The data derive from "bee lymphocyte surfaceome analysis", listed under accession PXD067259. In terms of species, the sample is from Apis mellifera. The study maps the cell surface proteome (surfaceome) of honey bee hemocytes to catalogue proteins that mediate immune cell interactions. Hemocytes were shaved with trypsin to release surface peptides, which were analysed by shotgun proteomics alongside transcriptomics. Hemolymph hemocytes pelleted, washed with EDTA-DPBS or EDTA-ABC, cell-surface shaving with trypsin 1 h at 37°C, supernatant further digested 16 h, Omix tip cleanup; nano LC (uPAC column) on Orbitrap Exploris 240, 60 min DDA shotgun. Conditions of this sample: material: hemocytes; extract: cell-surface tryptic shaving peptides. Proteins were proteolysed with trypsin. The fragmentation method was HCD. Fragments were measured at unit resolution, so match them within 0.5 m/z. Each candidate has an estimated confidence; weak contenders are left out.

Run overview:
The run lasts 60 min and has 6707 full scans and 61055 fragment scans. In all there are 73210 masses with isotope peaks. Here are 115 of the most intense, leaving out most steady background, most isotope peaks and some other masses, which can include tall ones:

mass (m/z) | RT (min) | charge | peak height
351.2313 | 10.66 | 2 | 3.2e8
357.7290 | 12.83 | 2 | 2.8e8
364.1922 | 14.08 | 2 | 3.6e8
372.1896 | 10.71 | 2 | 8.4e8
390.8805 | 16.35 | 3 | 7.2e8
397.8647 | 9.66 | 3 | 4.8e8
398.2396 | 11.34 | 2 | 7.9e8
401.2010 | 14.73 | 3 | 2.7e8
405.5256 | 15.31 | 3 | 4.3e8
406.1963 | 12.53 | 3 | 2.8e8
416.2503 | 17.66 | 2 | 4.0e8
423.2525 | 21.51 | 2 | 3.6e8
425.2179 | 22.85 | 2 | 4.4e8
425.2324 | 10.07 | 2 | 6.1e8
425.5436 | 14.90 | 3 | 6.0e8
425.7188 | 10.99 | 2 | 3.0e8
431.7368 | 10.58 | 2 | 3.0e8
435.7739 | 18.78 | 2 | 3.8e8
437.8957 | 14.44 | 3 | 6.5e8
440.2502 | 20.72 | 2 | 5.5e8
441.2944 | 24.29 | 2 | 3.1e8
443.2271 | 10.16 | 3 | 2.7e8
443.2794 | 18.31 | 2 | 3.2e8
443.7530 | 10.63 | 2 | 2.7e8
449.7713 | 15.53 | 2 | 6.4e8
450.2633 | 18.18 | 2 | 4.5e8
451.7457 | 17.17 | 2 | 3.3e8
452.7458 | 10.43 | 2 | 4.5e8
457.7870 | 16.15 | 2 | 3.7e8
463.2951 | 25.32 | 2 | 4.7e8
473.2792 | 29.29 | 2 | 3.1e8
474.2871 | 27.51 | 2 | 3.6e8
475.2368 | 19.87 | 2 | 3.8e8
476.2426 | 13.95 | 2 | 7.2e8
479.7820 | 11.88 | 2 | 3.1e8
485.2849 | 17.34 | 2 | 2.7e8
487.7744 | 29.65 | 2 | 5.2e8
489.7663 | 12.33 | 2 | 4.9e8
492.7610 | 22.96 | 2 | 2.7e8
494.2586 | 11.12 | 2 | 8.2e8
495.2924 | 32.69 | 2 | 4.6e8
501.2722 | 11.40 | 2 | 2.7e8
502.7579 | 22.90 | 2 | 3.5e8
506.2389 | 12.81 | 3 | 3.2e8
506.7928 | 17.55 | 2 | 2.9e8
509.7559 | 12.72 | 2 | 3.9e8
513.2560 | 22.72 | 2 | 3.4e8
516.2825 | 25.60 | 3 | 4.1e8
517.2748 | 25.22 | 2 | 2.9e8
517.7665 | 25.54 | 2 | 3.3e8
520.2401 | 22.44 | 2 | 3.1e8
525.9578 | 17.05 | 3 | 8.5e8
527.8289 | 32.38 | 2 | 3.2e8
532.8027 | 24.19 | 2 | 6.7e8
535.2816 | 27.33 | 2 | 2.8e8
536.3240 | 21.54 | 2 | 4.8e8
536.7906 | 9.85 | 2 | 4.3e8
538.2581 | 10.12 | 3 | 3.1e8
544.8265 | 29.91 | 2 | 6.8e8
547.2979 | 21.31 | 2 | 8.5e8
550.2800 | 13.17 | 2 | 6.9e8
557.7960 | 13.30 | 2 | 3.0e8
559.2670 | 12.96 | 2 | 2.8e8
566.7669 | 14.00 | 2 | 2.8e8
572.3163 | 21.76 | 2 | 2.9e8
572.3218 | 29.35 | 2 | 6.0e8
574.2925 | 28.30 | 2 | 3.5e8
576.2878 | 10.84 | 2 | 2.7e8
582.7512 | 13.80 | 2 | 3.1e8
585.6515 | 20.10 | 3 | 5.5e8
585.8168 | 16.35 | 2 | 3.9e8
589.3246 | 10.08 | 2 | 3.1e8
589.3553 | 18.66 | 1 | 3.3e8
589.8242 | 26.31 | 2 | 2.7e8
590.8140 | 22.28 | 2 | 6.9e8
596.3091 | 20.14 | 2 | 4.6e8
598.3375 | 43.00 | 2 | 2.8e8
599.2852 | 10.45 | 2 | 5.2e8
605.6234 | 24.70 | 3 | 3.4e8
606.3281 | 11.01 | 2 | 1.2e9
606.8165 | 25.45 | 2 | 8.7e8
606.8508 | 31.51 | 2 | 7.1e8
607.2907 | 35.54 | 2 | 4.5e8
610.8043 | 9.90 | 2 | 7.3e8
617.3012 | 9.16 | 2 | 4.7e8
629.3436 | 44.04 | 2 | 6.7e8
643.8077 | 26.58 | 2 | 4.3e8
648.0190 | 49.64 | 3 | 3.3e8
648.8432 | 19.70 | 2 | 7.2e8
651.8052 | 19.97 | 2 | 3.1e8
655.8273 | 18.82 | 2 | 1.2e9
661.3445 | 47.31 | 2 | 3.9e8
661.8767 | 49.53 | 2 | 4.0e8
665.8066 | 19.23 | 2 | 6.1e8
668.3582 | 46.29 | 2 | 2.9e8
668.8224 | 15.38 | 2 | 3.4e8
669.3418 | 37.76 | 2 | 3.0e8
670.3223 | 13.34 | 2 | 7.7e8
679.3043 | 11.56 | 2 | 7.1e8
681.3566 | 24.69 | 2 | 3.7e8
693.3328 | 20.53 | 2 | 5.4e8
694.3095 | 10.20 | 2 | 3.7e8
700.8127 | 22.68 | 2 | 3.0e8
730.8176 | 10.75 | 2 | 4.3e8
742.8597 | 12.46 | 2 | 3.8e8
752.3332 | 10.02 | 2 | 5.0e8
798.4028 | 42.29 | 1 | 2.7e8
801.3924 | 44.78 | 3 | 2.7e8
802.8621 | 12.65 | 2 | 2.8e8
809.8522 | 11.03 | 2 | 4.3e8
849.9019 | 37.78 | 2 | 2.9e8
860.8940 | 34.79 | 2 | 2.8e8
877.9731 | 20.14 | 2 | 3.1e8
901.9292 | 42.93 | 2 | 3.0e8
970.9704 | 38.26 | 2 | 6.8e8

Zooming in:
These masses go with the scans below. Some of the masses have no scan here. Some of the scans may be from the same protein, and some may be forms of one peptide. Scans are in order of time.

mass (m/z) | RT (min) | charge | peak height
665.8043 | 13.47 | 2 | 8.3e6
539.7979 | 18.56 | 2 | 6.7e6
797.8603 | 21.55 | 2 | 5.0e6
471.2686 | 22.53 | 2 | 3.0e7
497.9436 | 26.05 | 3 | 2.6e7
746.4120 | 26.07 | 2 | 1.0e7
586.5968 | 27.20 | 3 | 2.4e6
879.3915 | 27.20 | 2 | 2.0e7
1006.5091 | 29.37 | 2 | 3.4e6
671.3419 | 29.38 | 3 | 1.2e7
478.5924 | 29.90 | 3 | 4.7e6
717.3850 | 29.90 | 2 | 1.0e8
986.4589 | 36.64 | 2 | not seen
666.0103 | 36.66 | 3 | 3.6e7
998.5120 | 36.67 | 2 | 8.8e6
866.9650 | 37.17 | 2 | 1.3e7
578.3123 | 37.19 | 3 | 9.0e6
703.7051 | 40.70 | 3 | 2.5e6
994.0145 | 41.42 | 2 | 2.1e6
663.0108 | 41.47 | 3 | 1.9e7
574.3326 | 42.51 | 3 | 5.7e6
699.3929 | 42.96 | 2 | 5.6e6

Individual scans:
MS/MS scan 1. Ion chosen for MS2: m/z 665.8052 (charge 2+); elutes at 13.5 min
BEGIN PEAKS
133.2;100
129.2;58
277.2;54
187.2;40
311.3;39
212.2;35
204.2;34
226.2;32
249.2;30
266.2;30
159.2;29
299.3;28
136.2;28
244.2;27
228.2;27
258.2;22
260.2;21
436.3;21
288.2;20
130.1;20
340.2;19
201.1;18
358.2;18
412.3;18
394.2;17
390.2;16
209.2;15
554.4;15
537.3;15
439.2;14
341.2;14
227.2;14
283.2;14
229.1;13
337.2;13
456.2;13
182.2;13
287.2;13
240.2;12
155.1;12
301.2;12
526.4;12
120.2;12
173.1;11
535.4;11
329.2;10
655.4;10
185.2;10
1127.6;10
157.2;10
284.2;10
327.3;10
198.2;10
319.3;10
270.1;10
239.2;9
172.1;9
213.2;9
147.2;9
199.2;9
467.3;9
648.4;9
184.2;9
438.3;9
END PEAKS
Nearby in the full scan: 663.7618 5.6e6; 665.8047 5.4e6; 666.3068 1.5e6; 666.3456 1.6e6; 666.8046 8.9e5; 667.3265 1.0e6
Candidate sequences:
1. DKPNVTWNGDAN - 0.99
Annotation: 133.2 is y1; 187.2 is y2-NH3; 204.2 is y2; 226.2 is b2-H2O; 159.2 is imm. W; 244.2 is b2; 358.2 is y4-H2O; 554.4 is b5; 537.3 is b5-NH3; 301.2 is y3-H2O; 526.4 is a5; 655.4 is b6; 1127.6 is b10; 319.3 is y3; 438.3 is b4-NH3

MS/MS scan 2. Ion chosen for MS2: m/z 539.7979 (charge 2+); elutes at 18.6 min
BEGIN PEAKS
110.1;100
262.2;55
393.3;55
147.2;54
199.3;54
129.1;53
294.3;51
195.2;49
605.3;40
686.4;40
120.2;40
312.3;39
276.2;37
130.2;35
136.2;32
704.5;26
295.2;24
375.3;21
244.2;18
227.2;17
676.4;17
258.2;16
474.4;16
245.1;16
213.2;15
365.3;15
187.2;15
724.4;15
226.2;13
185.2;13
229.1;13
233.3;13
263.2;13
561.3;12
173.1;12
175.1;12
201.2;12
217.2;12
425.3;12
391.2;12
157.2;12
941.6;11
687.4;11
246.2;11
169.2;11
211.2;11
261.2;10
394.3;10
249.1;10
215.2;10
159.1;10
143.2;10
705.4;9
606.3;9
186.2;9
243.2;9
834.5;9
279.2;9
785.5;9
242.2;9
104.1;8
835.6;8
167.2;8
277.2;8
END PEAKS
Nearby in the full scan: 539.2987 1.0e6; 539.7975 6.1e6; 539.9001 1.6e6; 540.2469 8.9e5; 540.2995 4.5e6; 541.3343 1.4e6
Candidate sequences:
1. HGVVPDVIDK - 0.99
Annotation: 262.2 is y2; 393.3 is b4; 147.2 is y1; 129.1 is y1-H2O; 294.3 is b3; 195.2 is b2; 605.3 is b6; 686.4 is y6; 276.2 is b3-H2O; 704.5 is b7; 375.3 is y3 or b4-H2O; 244.2 is y2-H2O; 676.4 is a7; 474.4 is y4; 365.3 is a4; 941.6 is y9; 687.4 is y6 iso1; 394.3 is b4 iso1; 705.4 is b7 iso1; 606.3 is b6 iso1; 785.5 is y7; 167.2 is a2

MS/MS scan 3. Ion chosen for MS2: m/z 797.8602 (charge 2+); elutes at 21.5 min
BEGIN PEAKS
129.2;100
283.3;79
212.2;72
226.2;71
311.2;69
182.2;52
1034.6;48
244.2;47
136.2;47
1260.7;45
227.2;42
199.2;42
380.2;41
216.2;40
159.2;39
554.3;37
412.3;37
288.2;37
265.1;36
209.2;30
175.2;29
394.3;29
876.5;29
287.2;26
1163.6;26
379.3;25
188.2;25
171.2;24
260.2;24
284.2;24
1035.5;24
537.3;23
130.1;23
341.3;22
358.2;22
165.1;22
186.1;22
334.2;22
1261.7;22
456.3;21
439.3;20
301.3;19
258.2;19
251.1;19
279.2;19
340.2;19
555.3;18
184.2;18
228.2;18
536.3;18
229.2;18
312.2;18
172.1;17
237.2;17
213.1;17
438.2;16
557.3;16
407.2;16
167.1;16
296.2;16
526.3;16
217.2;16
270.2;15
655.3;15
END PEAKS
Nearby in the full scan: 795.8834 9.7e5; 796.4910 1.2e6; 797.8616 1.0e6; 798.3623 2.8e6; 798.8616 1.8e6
Against scan 1, the neutral mass is about 264.11 Da heavier. The peaks in common include scan 1's b2, b5 and b6.
Candidate sequences:
1. DKPNVTWNGDANTY - 0.90
Annotation: 283.3 is y2; 226.2 is b2-H2O; 182.2 is y1; 244.2 is b2; 136.2 is imm. Y; 216.2 is a2; 159.2 is imm. W; 554.3 is b5; 379.3 is y3-H2O; 537.3 is b5-NH3; 341.3 is b3; 555.3 is b5 iso1; 536.3 is b5-H2O; 438.2 is b4-NH3; 526.3 is a5; 655.3 is b6

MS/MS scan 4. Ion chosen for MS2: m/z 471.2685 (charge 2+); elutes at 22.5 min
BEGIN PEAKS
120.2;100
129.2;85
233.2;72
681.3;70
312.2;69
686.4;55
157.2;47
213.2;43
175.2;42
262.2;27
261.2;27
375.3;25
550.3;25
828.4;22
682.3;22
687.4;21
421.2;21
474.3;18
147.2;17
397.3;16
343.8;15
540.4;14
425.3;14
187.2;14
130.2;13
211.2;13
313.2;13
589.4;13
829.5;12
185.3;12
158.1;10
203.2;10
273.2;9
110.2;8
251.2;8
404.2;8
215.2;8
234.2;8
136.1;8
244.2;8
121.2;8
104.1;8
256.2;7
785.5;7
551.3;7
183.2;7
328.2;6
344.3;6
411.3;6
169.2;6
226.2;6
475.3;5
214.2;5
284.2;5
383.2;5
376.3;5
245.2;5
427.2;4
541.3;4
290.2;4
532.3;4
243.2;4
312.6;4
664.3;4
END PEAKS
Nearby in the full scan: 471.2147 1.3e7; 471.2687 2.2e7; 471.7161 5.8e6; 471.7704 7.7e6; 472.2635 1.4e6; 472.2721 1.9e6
Relative to scan 2, this peptide measures about 137.06 Da lighter. The peaks in common include that scan's y1, y2, y4, y6 and y7. Shifted by that mass: scan 2's b3 to 157.2 (b2 here), b4 to 256.2 (b3 here).
Candidate sequences:
1. GVVPDVIDK - 0.99
Annotation: 129.2 is a2; 686.4 is y6; 157.2 is b2; 262.2 is y2; 375.3 is y3; 687.4 is y6 iso1; 474.3 is y4; 147.2 is y1; 343.8 is y6²⁺; 589.4 is y5; 244.2 is y2-H2O; 256.2 is b3; 785.5 is y7; 475.3 is y4 iso1; 376.3 is y3 iso1

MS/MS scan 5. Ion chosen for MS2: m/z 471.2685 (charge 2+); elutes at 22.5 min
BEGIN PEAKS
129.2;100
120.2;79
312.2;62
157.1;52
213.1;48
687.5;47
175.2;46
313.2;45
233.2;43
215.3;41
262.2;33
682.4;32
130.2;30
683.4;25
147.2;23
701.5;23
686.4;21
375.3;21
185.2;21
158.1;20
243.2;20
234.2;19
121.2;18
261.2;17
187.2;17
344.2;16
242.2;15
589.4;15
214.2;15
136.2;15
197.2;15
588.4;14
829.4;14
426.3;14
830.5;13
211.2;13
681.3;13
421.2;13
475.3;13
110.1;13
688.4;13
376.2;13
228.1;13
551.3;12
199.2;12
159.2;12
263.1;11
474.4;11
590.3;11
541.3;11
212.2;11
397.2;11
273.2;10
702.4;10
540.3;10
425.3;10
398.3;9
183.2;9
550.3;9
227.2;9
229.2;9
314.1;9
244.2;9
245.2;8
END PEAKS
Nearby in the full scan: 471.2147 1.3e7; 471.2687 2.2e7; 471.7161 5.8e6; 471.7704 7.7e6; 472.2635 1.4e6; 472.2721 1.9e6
Same precursor as scan 4 and at about the same time. Shared peaks include that scan's b2, y1, y2, y3, y4, y5 and y6.
Candidate sequences:
1. GVVPDVIDK - 0.99
Annotation: 129.2 is a2; 157.1 is b2; 262.2 is y2; 147.2 is y1; 686.4 is y6; 375.3 is y3; 589.4 is y5; 228.1 is a3; 474.4 is y4

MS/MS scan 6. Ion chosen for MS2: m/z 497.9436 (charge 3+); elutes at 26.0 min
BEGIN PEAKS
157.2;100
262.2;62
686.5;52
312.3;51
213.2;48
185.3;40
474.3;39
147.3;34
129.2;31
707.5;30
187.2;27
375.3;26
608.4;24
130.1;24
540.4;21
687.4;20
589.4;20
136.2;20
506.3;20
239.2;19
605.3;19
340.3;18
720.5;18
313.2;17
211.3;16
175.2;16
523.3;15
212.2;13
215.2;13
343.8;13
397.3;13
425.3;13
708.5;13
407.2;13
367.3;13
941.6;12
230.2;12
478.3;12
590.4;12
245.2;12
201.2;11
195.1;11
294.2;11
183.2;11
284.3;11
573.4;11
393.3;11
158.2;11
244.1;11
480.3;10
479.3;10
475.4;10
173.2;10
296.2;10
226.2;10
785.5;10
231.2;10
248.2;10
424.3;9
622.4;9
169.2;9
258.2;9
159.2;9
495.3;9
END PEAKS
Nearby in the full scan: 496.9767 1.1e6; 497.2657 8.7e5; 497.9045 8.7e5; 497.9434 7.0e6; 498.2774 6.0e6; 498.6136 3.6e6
Against scan 2, the neutral mass is about 413.23 Da heavier. Shared peaks include scan 2's y1, y2, y4, y6, y7 and y9. Moved by the same mass: that scan's b2 to 608.4 (b6 here), b3 to 707.5 (b7 here).
Candidate sequences:
1. ALQTHGVVPDVIDK - 0.99
Annotation: 157.2 is a2; 262.2 is y2; 686.5 is y6; 185.3 is b2; 474.3 is y4; 147.3 is y1; 129.2 is y1-H2O; 707.5 is b7; 375.3 is y3; 608.4 is b6; 687.4 is y6 iso1; 589.4 is y5; 523.3 is a5; 343.8 is y6²⁺; 397.3 is b4-NH3; 708.5 is b7 iso1; 941.6 is y9; 245.2 is y2-NH3; 393.3 is y7²⁺; 475.4 is y4 iso1; 296.2 is b3-NH3; 785.5 is y7

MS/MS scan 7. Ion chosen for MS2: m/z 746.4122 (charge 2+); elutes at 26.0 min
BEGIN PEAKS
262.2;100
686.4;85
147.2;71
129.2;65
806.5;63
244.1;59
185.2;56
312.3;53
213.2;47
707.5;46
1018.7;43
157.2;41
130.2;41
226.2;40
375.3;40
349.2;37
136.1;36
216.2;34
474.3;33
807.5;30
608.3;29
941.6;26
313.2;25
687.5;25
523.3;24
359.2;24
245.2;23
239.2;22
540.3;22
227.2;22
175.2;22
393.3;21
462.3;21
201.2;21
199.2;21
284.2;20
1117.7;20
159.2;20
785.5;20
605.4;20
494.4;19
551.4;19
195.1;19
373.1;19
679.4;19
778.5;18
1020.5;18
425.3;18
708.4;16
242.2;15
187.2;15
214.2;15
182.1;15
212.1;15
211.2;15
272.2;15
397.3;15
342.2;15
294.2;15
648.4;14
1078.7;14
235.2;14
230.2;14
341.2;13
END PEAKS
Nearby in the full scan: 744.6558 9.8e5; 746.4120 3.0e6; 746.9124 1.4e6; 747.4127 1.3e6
The same neutral mass as scan 6, at another charge and at about the same time. Recurring here: scan 6's y1, y2, y3, y4, y6, y7, y7²⁺ and y9.
Candidate sequences:
1. ALQTHGVVPDVIDK - 0.99
Annotation: 262.2 is y2; 686.4 is y6; 147.2 is y1; 129.2 is y1-H2O; 806.5 is b8; 185.2 is b2; 707.5 is b7; 1018.7 is b10; 157.2 is a2; 375.3 is y3; 474.3 is y4; 807.5 is b8 iso1; 608.3 is b6; 941.6 is y9; 313.2 is b3; 687.5 is y6 iso1; 523.3 is a5; 393.3 is y7²⁺; 1117.7 is b11; 785.5 is y7; 551.4 is b5; 708.4 is b7 iso1; 397.3 is b4-NH3; 1078.7 is y10

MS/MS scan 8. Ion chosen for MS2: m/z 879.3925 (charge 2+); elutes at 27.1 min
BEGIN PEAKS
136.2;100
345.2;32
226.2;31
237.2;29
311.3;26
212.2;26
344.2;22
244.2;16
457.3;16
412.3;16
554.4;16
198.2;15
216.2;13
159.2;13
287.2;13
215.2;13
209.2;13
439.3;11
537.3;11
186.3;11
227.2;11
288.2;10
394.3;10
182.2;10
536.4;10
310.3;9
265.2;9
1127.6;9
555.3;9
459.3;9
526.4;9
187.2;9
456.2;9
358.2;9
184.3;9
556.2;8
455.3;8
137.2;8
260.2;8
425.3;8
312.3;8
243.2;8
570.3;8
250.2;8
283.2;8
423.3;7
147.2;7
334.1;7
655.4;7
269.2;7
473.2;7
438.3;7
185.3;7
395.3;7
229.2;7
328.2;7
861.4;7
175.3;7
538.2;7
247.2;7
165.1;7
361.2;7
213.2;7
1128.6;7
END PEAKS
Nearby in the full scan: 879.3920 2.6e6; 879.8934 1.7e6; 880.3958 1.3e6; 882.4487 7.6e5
Relative to scan 3, this peptide measures about 163.06 Da heavier. Recurring here: that scan's b2, b5, b6 and y1.
Candidate sequences:
1. DKPNVTWNGDANTYY - 0.99
Annotation: 136.2 is imm. Y; 345.2 is y2; 226.2 is b2-H2O; 244.2 is b2; 554.4 is b5; 216.2 is a2; 159.2 is imm. W; 537.3 is b5-NH3; 182.2 is y1; 536.4 is b5-H2O; 1127.6 is b10; 526.4 is a5; 455.3 is b4; 655.4 is b6; 438.3 is b4-NH3; 328.2 is y2-NH3; 165.1 is y1-NH3; 1128.6 is b10 iso1

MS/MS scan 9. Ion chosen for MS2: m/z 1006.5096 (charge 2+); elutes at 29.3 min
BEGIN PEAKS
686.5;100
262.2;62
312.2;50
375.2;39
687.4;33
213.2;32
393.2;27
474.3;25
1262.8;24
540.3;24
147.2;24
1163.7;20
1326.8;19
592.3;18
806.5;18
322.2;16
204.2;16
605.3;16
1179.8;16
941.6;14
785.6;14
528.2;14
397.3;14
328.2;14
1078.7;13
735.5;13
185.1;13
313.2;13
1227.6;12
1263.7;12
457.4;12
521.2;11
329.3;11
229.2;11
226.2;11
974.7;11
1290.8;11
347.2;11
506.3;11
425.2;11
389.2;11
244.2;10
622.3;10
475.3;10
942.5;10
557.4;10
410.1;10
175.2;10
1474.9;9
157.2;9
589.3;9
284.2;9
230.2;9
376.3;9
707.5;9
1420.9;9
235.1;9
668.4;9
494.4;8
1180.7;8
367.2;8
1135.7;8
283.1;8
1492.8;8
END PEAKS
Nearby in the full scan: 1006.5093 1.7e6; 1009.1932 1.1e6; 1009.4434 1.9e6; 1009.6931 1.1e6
Against scan 7, this peptide measures about 520.19 Da heavier. Shared peaks include scan 7's y1, y2, y4, y6, y7, y9 and y10. Moved by the same mass: scan 7's b7 to 1227.6 (b12 here), b8 to 1326.8 (b13 here).
Candidate sequences:
1. SSM[Oxidation]AQALQTHGVVPDVIDK - 0.99
Annotation: 686.5 is y6; 262.2 is y2; 375.2 is y3 or b4-H2O; 687.4 is y6 iso1; 393.2 is b4; 474.3 is y4; 147.2 is y1; 1326.8 is b13; 592.3 is b6; 322.2 is b3; 1179.8 is y11; 941.6 is y9; 785.6 is y7; 1078.7 is y10; 1227.6 is b12; 457.4 is y4-NH3; 521.2 is b5; 1290.8 is y12-NH3; 244.2 is y2-H2O; 475.3 is y4 iso1; 942.5 is y9 iso1; 175.2 is b2; 1474.9 is y14-NH3; 157.2 is b2-H2O; 589.3 is y5; 1420.9 is y13; 668.4 is y6-H2O; 1180.7 is y11 iso1

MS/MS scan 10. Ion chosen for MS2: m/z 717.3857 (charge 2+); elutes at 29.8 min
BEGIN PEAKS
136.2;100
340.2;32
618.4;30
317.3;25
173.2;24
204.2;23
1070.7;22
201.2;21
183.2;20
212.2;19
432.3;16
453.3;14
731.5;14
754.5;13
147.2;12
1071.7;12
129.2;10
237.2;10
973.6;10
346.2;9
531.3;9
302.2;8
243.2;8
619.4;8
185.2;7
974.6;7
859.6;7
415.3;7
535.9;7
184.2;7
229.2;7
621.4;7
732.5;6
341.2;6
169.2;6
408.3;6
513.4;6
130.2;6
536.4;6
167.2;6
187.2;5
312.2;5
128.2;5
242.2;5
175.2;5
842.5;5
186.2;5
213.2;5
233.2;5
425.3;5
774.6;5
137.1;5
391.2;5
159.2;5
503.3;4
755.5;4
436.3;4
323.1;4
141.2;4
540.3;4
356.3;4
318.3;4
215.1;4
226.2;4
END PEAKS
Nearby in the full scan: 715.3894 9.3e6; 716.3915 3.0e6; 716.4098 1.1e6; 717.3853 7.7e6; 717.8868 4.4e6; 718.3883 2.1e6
Candidate sequences:
1. VTYPNQISVDIGK - 0.99
Annotation: 136.2 is imm. Y; 618.4 is y6; 317.3 is y3; 173.2 is a2; 204.2 is y2; 1070.7 is y10; 201.2 is b2; 183.2 is b2-H2O; 432.3 is y4; 731.5 is y7; 147.2 is y1; 1071.7 is y10 iso1; 129.2 is y1-H2O; 973.6 is y9; 346.2 is b3-H2O; 531.3 is y5; 619.4 is y6 iso1; 859.6 is y8; 415.3 is y4-NH3; 535.9 is y10²⁺; 732.5 is y7 iso1; 513.4 is y5-H2O; 187.2 is y2-NH3; 842.5 is y8-NH3

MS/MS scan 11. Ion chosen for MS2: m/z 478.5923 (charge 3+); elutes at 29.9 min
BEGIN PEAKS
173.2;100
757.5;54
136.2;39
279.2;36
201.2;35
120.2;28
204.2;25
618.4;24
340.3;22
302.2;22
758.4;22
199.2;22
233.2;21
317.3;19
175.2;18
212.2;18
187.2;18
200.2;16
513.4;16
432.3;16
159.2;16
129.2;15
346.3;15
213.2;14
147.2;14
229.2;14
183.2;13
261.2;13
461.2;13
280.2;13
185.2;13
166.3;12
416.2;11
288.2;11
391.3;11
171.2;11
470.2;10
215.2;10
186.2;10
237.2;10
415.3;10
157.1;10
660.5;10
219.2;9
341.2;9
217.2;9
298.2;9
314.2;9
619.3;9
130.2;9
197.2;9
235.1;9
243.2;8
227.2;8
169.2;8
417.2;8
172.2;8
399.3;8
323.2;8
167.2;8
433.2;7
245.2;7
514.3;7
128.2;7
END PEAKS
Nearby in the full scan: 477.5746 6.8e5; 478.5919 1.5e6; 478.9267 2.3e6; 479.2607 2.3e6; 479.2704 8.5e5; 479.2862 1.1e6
The same neutral mass as scan 10, in a different charge state and at about the same time. Shared peaks include scan 10's b2, y1, y2, y3, y4 and y6.
Candidate sequences:
1. VTYPNQISVDIGK - 0.99
Annotation: 173.2 is a2; 136.2 is imm. Y; 201.2 is b2; 204.2 is y2; 618.4 is y6; 317.3 is y3; 513.4 is y5-H2O; 432.3 is y4; 147.2 is y1; 183.2 is b2-H2O; 461.2 is b4; 415.3 is y4-NH3; 619.3 is y6 iso1

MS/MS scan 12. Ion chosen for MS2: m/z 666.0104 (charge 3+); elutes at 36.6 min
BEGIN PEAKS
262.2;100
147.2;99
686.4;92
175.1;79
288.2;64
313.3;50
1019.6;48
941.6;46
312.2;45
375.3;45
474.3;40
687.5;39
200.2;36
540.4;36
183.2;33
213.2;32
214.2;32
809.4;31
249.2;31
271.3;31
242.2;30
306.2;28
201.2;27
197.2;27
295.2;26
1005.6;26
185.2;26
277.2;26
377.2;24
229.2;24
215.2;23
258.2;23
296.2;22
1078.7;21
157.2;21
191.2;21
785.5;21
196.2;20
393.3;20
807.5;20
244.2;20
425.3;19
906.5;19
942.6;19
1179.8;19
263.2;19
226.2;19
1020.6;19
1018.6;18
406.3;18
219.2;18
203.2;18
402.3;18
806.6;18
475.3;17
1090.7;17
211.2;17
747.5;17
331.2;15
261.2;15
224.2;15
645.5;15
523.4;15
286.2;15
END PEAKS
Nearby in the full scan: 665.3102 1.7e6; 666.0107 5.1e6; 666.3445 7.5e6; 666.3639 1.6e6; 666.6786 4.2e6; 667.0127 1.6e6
Relative to scan 9, this peptide measures about 16.00 Da lighter. The peaks in common include that scan's y1, y2, y4, y6, y7, y9, y10 and y11. Moved by the same mass: that scan's b3 to 306.2, b4 to 377.2.
Candidate sequences:
1. SSMAQALQTHGVVPDVIDK - 0.99
Annotation: 262.2 is y2; 147.2 is y1; 686.4 is y6; 175.1 is b2; 288.2 is b3-H2O; 941.6 is y9; 375.3 is y3; 474.3 is y4; 687.5 is y6 iso1; 306.2 is b3; 295.2 is y5²⁺; 377.2 is b4; 1078.7 is y10; 785.5 is y7; 393.3 is y7²⁺; 244.2 is y2-H2O; 942.6 is y9 iso1; 1179.8 is y11; 475.3 is y4 iso1; 645.5 is y12-H2O²⁺

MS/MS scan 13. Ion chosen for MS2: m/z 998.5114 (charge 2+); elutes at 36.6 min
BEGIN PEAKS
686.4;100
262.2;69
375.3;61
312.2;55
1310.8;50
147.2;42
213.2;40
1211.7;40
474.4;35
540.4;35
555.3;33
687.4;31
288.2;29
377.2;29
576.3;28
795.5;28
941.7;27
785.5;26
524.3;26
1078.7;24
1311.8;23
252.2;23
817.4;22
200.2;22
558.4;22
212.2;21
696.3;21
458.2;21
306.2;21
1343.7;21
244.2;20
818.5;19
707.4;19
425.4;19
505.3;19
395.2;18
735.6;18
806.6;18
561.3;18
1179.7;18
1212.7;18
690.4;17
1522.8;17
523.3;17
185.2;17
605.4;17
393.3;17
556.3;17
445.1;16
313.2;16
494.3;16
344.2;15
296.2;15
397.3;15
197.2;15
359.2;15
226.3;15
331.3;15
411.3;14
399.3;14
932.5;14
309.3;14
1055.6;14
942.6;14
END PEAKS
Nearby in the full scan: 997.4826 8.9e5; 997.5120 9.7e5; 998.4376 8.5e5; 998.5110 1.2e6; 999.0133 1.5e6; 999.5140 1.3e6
The same neutral mass as scan 12, in a different charge state and at about the same time. The peaks in common include scan 12's y2, y3, y4, y6, y7, y9, y10 and y11.
Candidate sequences:
1. SSMAQALQTHGVVPDVIDK - 0.99
Annotation: 686.4 is y6; 262.2 is y2; 375.3 is y3; 1310.8 is b13; 147.2 is y1; 1211.7 is b12; 474.4 is y4; 687.4 is y6 iso1; 288.2 is b3-H2O; 377.2 is b4; 576.3 is b6; 941.7 is y9; 785.5 is y7; 1078.7 is y10; 1311.8 is b13 iso1; 817.4 is b8; 558.4 is b6-H2O; 306.2 is b3; 244.2 is y2-H2O; 505.3 is b5; 1179.7 is y11; 1212.7 is b12 iso1; 1522.8 is b15; 359.2 is b4-H2O; 1055.6 is b10; 942.6 is y9 iso1

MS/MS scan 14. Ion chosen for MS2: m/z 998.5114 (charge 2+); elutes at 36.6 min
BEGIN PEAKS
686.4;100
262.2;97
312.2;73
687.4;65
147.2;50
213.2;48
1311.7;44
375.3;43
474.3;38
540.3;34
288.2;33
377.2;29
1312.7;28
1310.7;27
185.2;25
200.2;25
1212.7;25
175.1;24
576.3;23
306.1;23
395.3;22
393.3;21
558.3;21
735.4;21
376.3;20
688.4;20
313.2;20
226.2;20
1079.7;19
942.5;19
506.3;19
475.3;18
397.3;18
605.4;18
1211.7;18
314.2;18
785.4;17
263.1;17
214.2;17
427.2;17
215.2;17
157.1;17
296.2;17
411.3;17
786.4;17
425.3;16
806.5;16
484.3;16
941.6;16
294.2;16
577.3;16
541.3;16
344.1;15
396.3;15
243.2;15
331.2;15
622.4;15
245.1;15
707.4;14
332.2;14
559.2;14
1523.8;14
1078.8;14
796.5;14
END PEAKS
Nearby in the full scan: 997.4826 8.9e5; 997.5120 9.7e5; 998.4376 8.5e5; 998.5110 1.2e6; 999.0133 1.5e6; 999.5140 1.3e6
The same precursor as scan 13 and at about the same time. Shared peaks include scan 13's b13, y2, y3, y4, y6, y7, y9 and y10.
Candidate sequences:
1. SSMAQALQTHGVVPDVIDK - 0.99
Annotation: 686.4 is y6; 262.2 is y2; 147.2 is y1 or a2; 375.3 is y3; 474.3 is y4; 288.2 is b3-H2O; 377.2 is b4; 1310.7 is b13; 175.1 is b2; 576.3 is b6; 306.1 is b3; 558.3 is b6-H2O; 1211.7 is b12; 785.4 is y7; 157.1 is b2-H2O; 941.6 is y9; 245.1 is y2-NH3; 1078.8 is y10

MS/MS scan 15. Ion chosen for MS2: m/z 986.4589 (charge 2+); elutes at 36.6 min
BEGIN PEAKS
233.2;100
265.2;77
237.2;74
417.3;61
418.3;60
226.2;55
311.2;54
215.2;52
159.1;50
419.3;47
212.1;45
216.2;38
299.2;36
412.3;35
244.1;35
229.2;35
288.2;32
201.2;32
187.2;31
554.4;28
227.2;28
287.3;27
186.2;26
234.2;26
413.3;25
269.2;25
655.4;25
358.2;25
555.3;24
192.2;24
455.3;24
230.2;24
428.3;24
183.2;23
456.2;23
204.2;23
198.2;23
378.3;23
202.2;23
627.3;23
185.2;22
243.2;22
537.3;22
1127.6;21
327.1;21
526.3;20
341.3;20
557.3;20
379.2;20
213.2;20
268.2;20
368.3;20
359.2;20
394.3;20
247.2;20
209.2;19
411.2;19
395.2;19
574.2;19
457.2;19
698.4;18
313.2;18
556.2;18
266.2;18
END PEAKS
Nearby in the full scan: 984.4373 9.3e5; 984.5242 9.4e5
Against scan 8, the neutral mass is about 214.13 Da heavier. Shared peaks include that scan's b2, b4, b5, b6 and b10.
Candidate sequences:
1. DKPNVTWNGDANTYYTL - 0.85
Annotation: 233.2 is y2; 226.2 is b2-H2O; 159.1 is imm. W; 244.1 is b2; 554.4 is b5; 655.4 is b6; 455.3 is b4; 378.3 is y3-H2O; 627.3 is a6; 537.3 is b5-NH3; 1127.6 is b10; 526.3 is a5; 341.3 is b3; 313.2 is a3

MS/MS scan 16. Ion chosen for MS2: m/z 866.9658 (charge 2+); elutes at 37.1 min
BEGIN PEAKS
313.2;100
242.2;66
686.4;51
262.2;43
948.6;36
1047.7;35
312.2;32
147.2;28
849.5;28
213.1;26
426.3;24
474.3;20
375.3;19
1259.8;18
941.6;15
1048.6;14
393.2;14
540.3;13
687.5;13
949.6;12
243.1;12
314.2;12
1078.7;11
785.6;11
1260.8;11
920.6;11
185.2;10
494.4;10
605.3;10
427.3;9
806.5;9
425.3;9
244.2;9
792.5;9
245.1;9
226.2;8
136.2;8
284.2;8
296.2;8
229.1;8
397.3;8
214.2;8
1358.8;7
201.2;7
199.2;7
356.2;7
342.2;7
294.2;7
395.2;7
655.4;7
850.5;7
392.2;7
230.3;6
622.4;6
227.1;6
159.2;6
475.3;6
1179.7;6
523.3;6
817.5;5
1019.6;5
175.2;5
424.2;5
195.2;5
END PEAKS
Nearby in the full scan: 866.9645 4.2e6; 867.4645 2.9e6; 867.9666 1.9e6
Relative to scan 7, the neutral mass is about 241.11 Da heavier. Recurring here: that scan's y1, y2, y3, y4, y6, y7, y9 and y10. Shifted by that mass: scan 7's b2 to 426.3 (b4 here), b5 to 792.5 (b7 here), b6 to 849.5 (b8 here), b7 to 948.6 (b9 here), b8 to 1047.7 (b10 here).
Candidate sequences:
1. [Acetyl]-AQALQTHGVVPDVIDK - 0.99
Annotation: 313.2 is b3; 242.2 is b2; 686.4 is y6; 262.2 is y2; 948.6 is b9; 1047.7 is b10; 147.2 is y1; 849.5 is b8; 426.3 is b4; 474.3 is y4; 375.3 is y3; 1259.8 is b12; 941.6 is y9; 1048.6 is b10 iso1; 687.5 is y6 iso1; 949.6 is b9 iso1; 1078.7 is y10; 785.6 is y7; 1260.8 is b12 iso1; 920.6 is a9; 427.3 is b4 iso1; 425.3 is b8²⁺; 792.5 is b7; 296.2 is b3-NH3; 1358.8 is b13; 655.4 is b6; 850.5 is b8 iso1; 475.3 is y4 iso1; 1179.7 is y11; 1019.6 is a10

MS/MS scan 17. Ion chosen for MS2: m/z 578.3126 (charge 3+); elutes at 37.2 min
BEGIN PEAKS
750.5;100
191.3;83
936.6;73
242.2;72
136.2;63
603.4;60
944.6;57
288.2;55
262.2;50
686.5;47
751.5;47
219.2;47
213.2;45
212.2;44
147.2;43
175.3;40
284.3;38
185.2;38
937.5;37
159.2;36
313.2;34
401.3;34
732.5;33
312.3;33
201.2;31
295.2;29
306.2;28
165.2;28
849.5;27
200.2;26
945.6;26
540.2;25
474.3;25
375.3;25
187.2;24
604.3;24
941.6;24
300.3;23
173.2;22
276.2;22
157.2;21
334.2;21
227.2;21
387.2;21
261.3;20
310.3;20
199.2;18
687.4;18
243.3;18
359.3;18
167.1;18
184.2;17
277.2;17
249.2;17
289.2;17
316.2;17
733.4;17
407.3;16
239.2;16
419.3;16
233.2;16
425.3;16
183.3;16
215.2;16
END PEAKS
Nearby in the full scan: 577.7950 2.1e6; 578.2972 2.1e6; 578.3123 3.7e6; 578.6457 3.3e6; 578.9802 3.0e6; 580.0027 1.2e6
Same neutral mass as scan 16, at another charge and at about the same time. The peaks in common include scan 16's b8, b8²⁺, y1, y2, y3, y4, y6 and y9.
Candidate sequences:
1. [Acetyl]-AQALQTHGVVPDVIDK - 0.99
Annotation: 242.2 is b2; 262.2 is y2; 686.5 is y6; 147.2 is y1; 313.2 is b3; 295.2 is b3-H2O or y5²⁺; 849.5 is b8; 474.3 is y4; 375.3 is y3; 941.6 is y9; 687.4 is y6 iso1; 425.3 is b8²⁺

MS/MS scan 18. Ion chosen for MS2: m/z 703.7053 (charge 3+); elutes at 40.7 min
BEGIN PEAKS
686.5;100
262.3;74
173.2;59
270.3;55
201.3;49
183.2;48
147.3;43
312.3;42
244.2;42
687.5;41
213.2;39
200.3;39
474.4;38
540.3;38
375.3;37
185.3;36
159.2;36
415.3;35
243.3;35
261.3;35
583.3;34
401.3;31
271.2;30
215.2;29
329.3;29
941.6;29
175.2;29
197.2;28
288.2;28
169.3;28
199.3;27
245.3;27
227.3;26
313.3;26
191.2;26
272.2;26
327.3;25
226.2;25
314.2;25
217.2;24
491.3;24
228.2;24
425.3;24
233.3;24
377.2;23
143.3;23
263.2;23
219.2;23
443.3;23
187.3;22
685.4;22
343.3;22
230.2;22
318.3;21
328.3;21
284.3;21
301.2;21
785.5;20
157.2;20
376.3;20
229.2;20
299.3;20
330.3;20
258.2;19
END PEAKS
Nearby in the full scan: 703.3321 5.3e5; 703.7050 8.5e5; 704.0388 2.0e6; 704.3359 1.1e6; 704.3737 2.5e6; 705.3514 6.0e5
Compared with scan 12, this peptide measures about 113.08 Da heavier. Shared peaks include that scan's y1, y2, y3, y4, y6, y7 and y9. Shifted by that mass: that scan's b2 to 288.2 (b3 here).
Candidate sequences:
1. LSSMAQALQTHGVVPDVIDK - 0.99
Annotation: 686.5 is y6; 262.3 is y2; 173.2 is a2; 270.3 is b3-H2O; 201.3 is b2; 183.2 is b2-H2O; 147.3 is y1; 687.5 is y6 iso1; 474.4 is y4; 375.3 is y3; 401.3 is b4-H2O; 941.6 is y9; 288.2 is b3; 785.5 is y7

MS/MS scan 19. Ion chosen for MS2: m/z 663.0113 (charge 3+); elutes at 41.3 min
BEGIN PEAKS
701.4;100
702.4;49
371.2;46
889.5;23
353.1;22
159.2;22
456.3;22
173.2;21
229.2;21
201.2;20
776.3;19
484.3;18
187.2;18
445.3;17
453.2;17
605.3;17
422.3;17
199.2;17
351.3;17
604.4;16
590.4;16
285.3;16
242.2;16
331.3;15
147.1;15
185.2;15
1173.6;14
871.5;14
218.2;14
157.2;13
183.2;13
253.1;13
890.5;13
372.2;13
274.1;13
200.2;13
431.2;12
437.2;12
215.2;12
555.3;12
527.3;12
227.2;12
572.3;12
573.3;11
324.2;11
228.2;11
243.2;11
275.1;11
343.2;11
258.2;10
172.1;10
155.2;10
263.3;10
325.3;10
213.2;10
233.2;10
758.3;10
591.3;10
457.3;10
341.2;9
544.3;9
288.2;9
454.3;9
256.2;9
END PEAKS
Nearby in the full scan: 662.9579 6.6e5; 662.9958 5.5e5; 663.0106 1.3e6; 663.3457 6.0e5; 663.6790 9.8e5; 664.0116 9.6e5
Candidate sequences:
1. EWHHWLIGNIPGSEIAK - 0.99
Annotation: 701.4 is y7; 702.4 is y7 iso1; 889.5 is b6; 159.2 is imm. W; 201.2 is y2-NH3; 776.3 is b5; 445.3 is b6²⁺; 453.2 is b3; 351.3 is y7²⁺; 604.4 is y6; 590.4 is b4; 331.3 is y3; 147.1 is y1; 1173.6 is b9; 218.2 is y2; 890.5 is b6 iso1; 227.2 is b3²⁺; 572.3 is b4-H2O; 288.2 is a2

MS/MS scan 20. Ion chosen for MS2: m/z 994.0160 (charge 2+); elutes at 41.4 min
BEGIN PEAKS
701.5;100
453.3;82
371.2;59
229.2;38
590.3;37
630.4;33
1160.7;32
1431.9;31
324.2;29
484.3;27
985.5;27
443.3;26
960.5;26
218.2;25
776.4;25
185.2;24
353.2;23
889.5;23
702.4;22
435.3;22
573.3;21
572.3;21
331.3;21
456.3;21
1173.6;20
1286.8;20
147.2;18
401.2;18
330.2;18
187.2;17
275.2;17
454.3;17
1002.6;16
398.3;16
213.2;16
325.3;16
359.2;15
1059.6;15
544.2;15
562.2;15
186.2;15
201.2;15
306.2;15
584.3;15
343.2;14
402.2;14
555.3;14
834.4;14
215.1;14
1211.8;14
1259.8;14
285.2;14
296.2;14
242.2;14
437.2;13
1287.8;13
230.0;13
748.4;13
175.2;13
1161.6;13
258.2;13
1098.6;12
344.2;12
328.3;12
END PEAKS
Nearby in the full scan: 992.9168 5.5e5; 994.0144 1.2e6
Same neutral mass as scan 19, in a different charge state and at about the same time. Recurring here: that scan's b4, b5, b6, b9, y1, y2, y3 and y7.
Candidate sequences:
1. EWHHWLIGNIPGSEIAK - 0.99
Annotation: 701.5 is y7; 453.3 is b3; 590.3 is b4; 985.5 is y10; 443.3 is y4-NH3; 218.2 is y2; 776.4 is b5; 889.5 is b6; 702.4 is y7 iso1; 435.3 is b3-H2O; 572.3 is b4-H2O; 331.3 is y3; 1173.6 is b9; 1286.8 is b10; 147.2 is y1; 454.3 is b3 iso1; 1002.6 is b7; 1059.6 is b8; 562.2 is a4; 201.2 is y2-NH3; 1211.8 is y12; 1287.8 is b10 iso1; 748.4 is a5; 1098.6 is y11

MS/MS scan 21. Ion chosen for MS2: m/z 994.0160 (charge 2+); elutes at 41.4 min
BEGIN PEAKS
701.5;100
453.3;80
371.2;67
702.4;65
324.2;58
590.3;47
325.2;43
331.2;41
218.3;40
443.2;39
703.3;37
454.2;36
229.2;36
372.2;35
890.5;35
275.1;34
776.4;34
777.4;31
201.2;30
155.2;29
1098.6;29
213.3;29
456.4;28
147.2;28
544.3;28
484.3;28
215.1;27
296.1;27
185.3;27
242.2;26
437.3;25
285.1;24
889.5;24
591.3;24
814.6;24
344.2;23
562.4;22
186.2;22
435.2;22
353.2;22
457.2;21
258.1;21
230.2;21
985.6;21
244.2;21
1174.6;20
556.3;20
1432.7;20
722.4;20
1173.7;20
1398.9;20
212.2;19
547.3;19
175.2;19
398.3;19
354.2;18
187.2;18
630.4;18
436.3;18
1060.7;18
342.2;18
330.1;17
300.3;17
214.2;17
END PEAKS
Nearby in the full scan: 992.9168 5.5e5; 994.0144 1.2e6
Same precursor as scan 20 and at about the same time. Recurring here: scan 20's b6, b9, y1, y2, y3, y7, y10 and y11.
Candidate sequences:
1. EWHHWLIGNIPGSEIAK - 0.98
Annotation: 701.5 is y7; 453.3 is b3; 590.3 is b4; 331.2 is y3; 218.3 is y2; 776.4 is b5; 201.2 is y2-NH3; 1098.6 is y11; 147.2 is y1; 889.5 is b6; 591.3 is b4 iso1; 814.6 is y8; 435.2 is b3-H2O; 985.6 is y10; 1173.7 is b9; 547.3 is y5

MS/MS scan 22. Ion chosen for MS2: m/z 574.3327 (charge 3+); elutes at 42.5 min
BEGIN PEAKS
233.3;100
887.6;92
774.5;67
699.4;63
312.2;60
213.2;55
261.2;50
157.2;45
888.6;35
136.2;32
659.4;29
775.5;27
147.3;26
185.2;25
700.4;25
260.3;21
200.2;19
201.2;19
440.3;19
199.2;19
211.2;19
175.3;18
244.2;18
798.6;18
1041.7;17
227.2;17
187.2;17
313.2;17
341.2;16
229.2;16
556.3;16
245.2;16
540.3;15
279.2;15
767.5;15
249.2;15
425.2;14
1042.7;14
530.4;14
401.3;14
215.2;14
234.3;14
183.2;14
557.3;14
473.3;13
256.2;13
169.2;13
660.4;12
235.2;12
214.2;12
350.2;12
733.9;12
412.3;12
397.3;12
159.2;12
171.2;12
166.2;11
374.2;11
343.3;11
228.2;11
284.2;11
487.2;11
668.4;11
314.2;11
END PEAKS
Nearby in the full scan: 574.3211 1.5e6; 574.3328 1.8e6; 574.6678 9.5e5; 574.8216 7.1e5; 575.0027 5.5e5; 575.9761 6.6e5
Compared with scan 4, the neutral mass is about 779.45 Da heavier. The peaks in common include scan 4's b2, b3 and y1. Shifted by that mass: that scan's y2 to 1041.7 (y9 here).
Candidate sequences:
1. GVVPDVIDKVPENVLK - 0.99
Annotation: 699.4 is y6; 157.2 is b2; 147.3 is y1; 700.4 is y6 iso1; 260.3 is y2; 798.6 is y7; 1041.7 is y9; 1042.7 is y9 iso1; 473.3 is y4; 256.2 is b3

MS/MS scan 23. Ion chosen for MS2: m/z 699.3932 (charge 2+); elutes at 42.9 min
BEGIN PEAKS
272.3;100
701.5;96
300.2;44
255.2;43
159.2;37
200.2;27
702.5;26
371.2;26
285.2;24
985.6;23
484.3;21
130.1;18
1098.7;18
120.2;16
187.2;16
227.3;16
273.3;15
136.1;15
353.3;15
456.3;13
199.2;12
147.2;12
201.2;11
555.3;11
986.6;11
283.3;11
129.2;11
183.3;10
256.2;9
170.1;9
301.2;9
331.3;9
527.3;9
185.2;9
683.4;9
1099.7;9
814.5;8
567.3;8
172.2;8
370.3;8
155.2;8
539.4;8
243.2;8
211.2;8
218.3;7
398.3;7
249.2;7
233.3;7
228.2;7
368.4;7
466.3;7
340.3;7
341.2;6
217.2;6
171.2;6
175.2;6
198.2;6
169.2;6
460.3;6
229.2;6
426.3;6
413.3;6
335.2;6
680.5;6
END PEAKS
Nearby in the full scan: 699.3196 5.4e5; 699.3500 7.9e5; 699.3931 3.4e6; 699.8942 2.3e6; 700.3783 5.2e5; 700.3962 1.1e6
Compared with scan 19, the neutral mass is about 589.24 Da lighter. Recurring here: that scan's y1, y2, y3 and y7. Shifted by that mass: scan 19's b6 to 300.2 (b2 here).
Candidate sequences:
1. WLIGNIPGSEIAK - 0.99
Annotation: 272.3 is a2; 701.5 is y7; 300.2 is b2; 200.2 is y2-H2O; 702.5 is y7 iso1; 985.6 is y10; 130.1 is y1-NH3; 1098.7 is y11; 147.2 is y1; 986.6 is y10 iso1; 129.2 is y1-H2O; 331.3 is y3; 683.4 is y7-H2O; 1099.7 is y11 iso1; 814.5 is y8; 218.3 is y2; 460.3 is y4; 413.3 is b3; 680.5 is b6-NH3

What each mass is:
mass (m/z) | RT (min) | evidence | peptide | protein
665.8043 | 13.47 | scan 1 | DKPNVTWNGDAN | Protein D2 isoform X1 (A0A7M7IWK8)
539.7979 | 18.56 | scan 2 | HGVVPDVIDK | Protein D2 isoform X1 (A0A7M7IWK8)
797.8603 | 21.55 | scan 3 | DKPNVTWNGDANTY | Protein D2 isoform X1 (A0A7M7IWK8)
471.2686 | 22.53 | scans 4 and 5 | GVVPDVIDK | Protein D2 isoform X1 (A0A7M7IWK8)
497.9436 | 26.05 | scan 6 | ALQTHGVVPDVIDK | Protein D2 isoform X1 (A0A7M7IWK8)
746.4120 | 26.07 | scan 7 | ALQTHGVVPDVIDK | Protein D2 isoform X1 (A0A7M7IWK8)
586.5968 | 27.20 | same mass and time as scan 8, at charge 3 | DKPNVTWNGDANTYY | Protein D2 isoform X1 (A0A7M7IWK8)
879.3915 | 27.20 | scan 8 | DKPNVTWNGDANTYY | Protein D2 isoform X1 (A0A7M7IWK8)
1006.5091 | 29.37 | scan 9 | SSM[Oxidation]AQALQTHGVVPDVIDK | Protein D2 isoform X1 (A0A7M7IWK8)
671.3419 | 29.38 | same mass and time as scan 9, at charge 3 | SSM[Oxidation]AQALQTHGVVPDVIDK | Protein D2 isoform X1 (A0A7M7IWK8)
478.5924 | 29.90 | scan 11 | VTYPNQISVDIGK | Protein D2 isoform X1 (A0A7M7IWK8)
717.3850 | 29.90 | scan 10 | VTYPNQISVDIGK | Protein D2 isoform X1 (A0A7M7IWK8)
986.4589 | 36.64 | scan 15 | DKPNVTWNGDANTYYTL | Protein D2 isoform X1 (A0A7M7IWK8)
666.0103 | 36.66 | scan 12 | SSMAQALQTHGVVPDVIDK | Protein D2 isoform X1 (A0A7M7IWK8)
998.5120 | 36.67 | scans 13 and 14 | SSMAQALQTHGVVPDVIDK | Protein D2 isoform X1 (A0A7M7IWK8)
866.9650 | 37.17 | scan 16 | [Acetyl]-AQALQTHGVVPDVIDK | Protein D2 isoform X1 (A0A7M7IWK8)
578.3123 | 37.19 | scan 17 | [Acetyl]-AQALQTHGVVPDVIDK | Protein D2 isoform X1 (A0A7M7IWK8)
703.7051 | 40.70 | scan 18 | LSSMAQALQTHGVVPDVIDK | Protein D2 isoform X1 (A0A7M7IWK8)
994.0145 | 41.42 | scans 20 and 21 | EWHHWLIGNIPGSEIAK | Protein D2 isoform X1 (A0A7M7IWK8)
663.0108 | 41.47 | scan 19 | EWHHWLIGNIPGSEIAK | Protein D2 isoform X1 (A0A7M7IWK8)
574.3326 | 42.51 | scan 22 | GVVPDVIDKVPENVLK | Protein D2 isoform X1 (A0A7M7IWK8)
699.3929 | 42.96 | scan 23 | WLIGNIPGSEIAK | Protein D2 isoform X1 (A0A7M7IWK8)

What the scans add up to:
- Scans 1, 2, 3, 4, 5, 6, 7, 8, 9, 10, 11, 12, 13, 14, 15, 16, 17, 18, 19, 20, 21, 22 and 23: 14 peptides of Protein D2 isoform X1 (408516, A0A7M7IWK8). These scans cover residues 29-68, 77-93 and 110-126 of its 213 residues.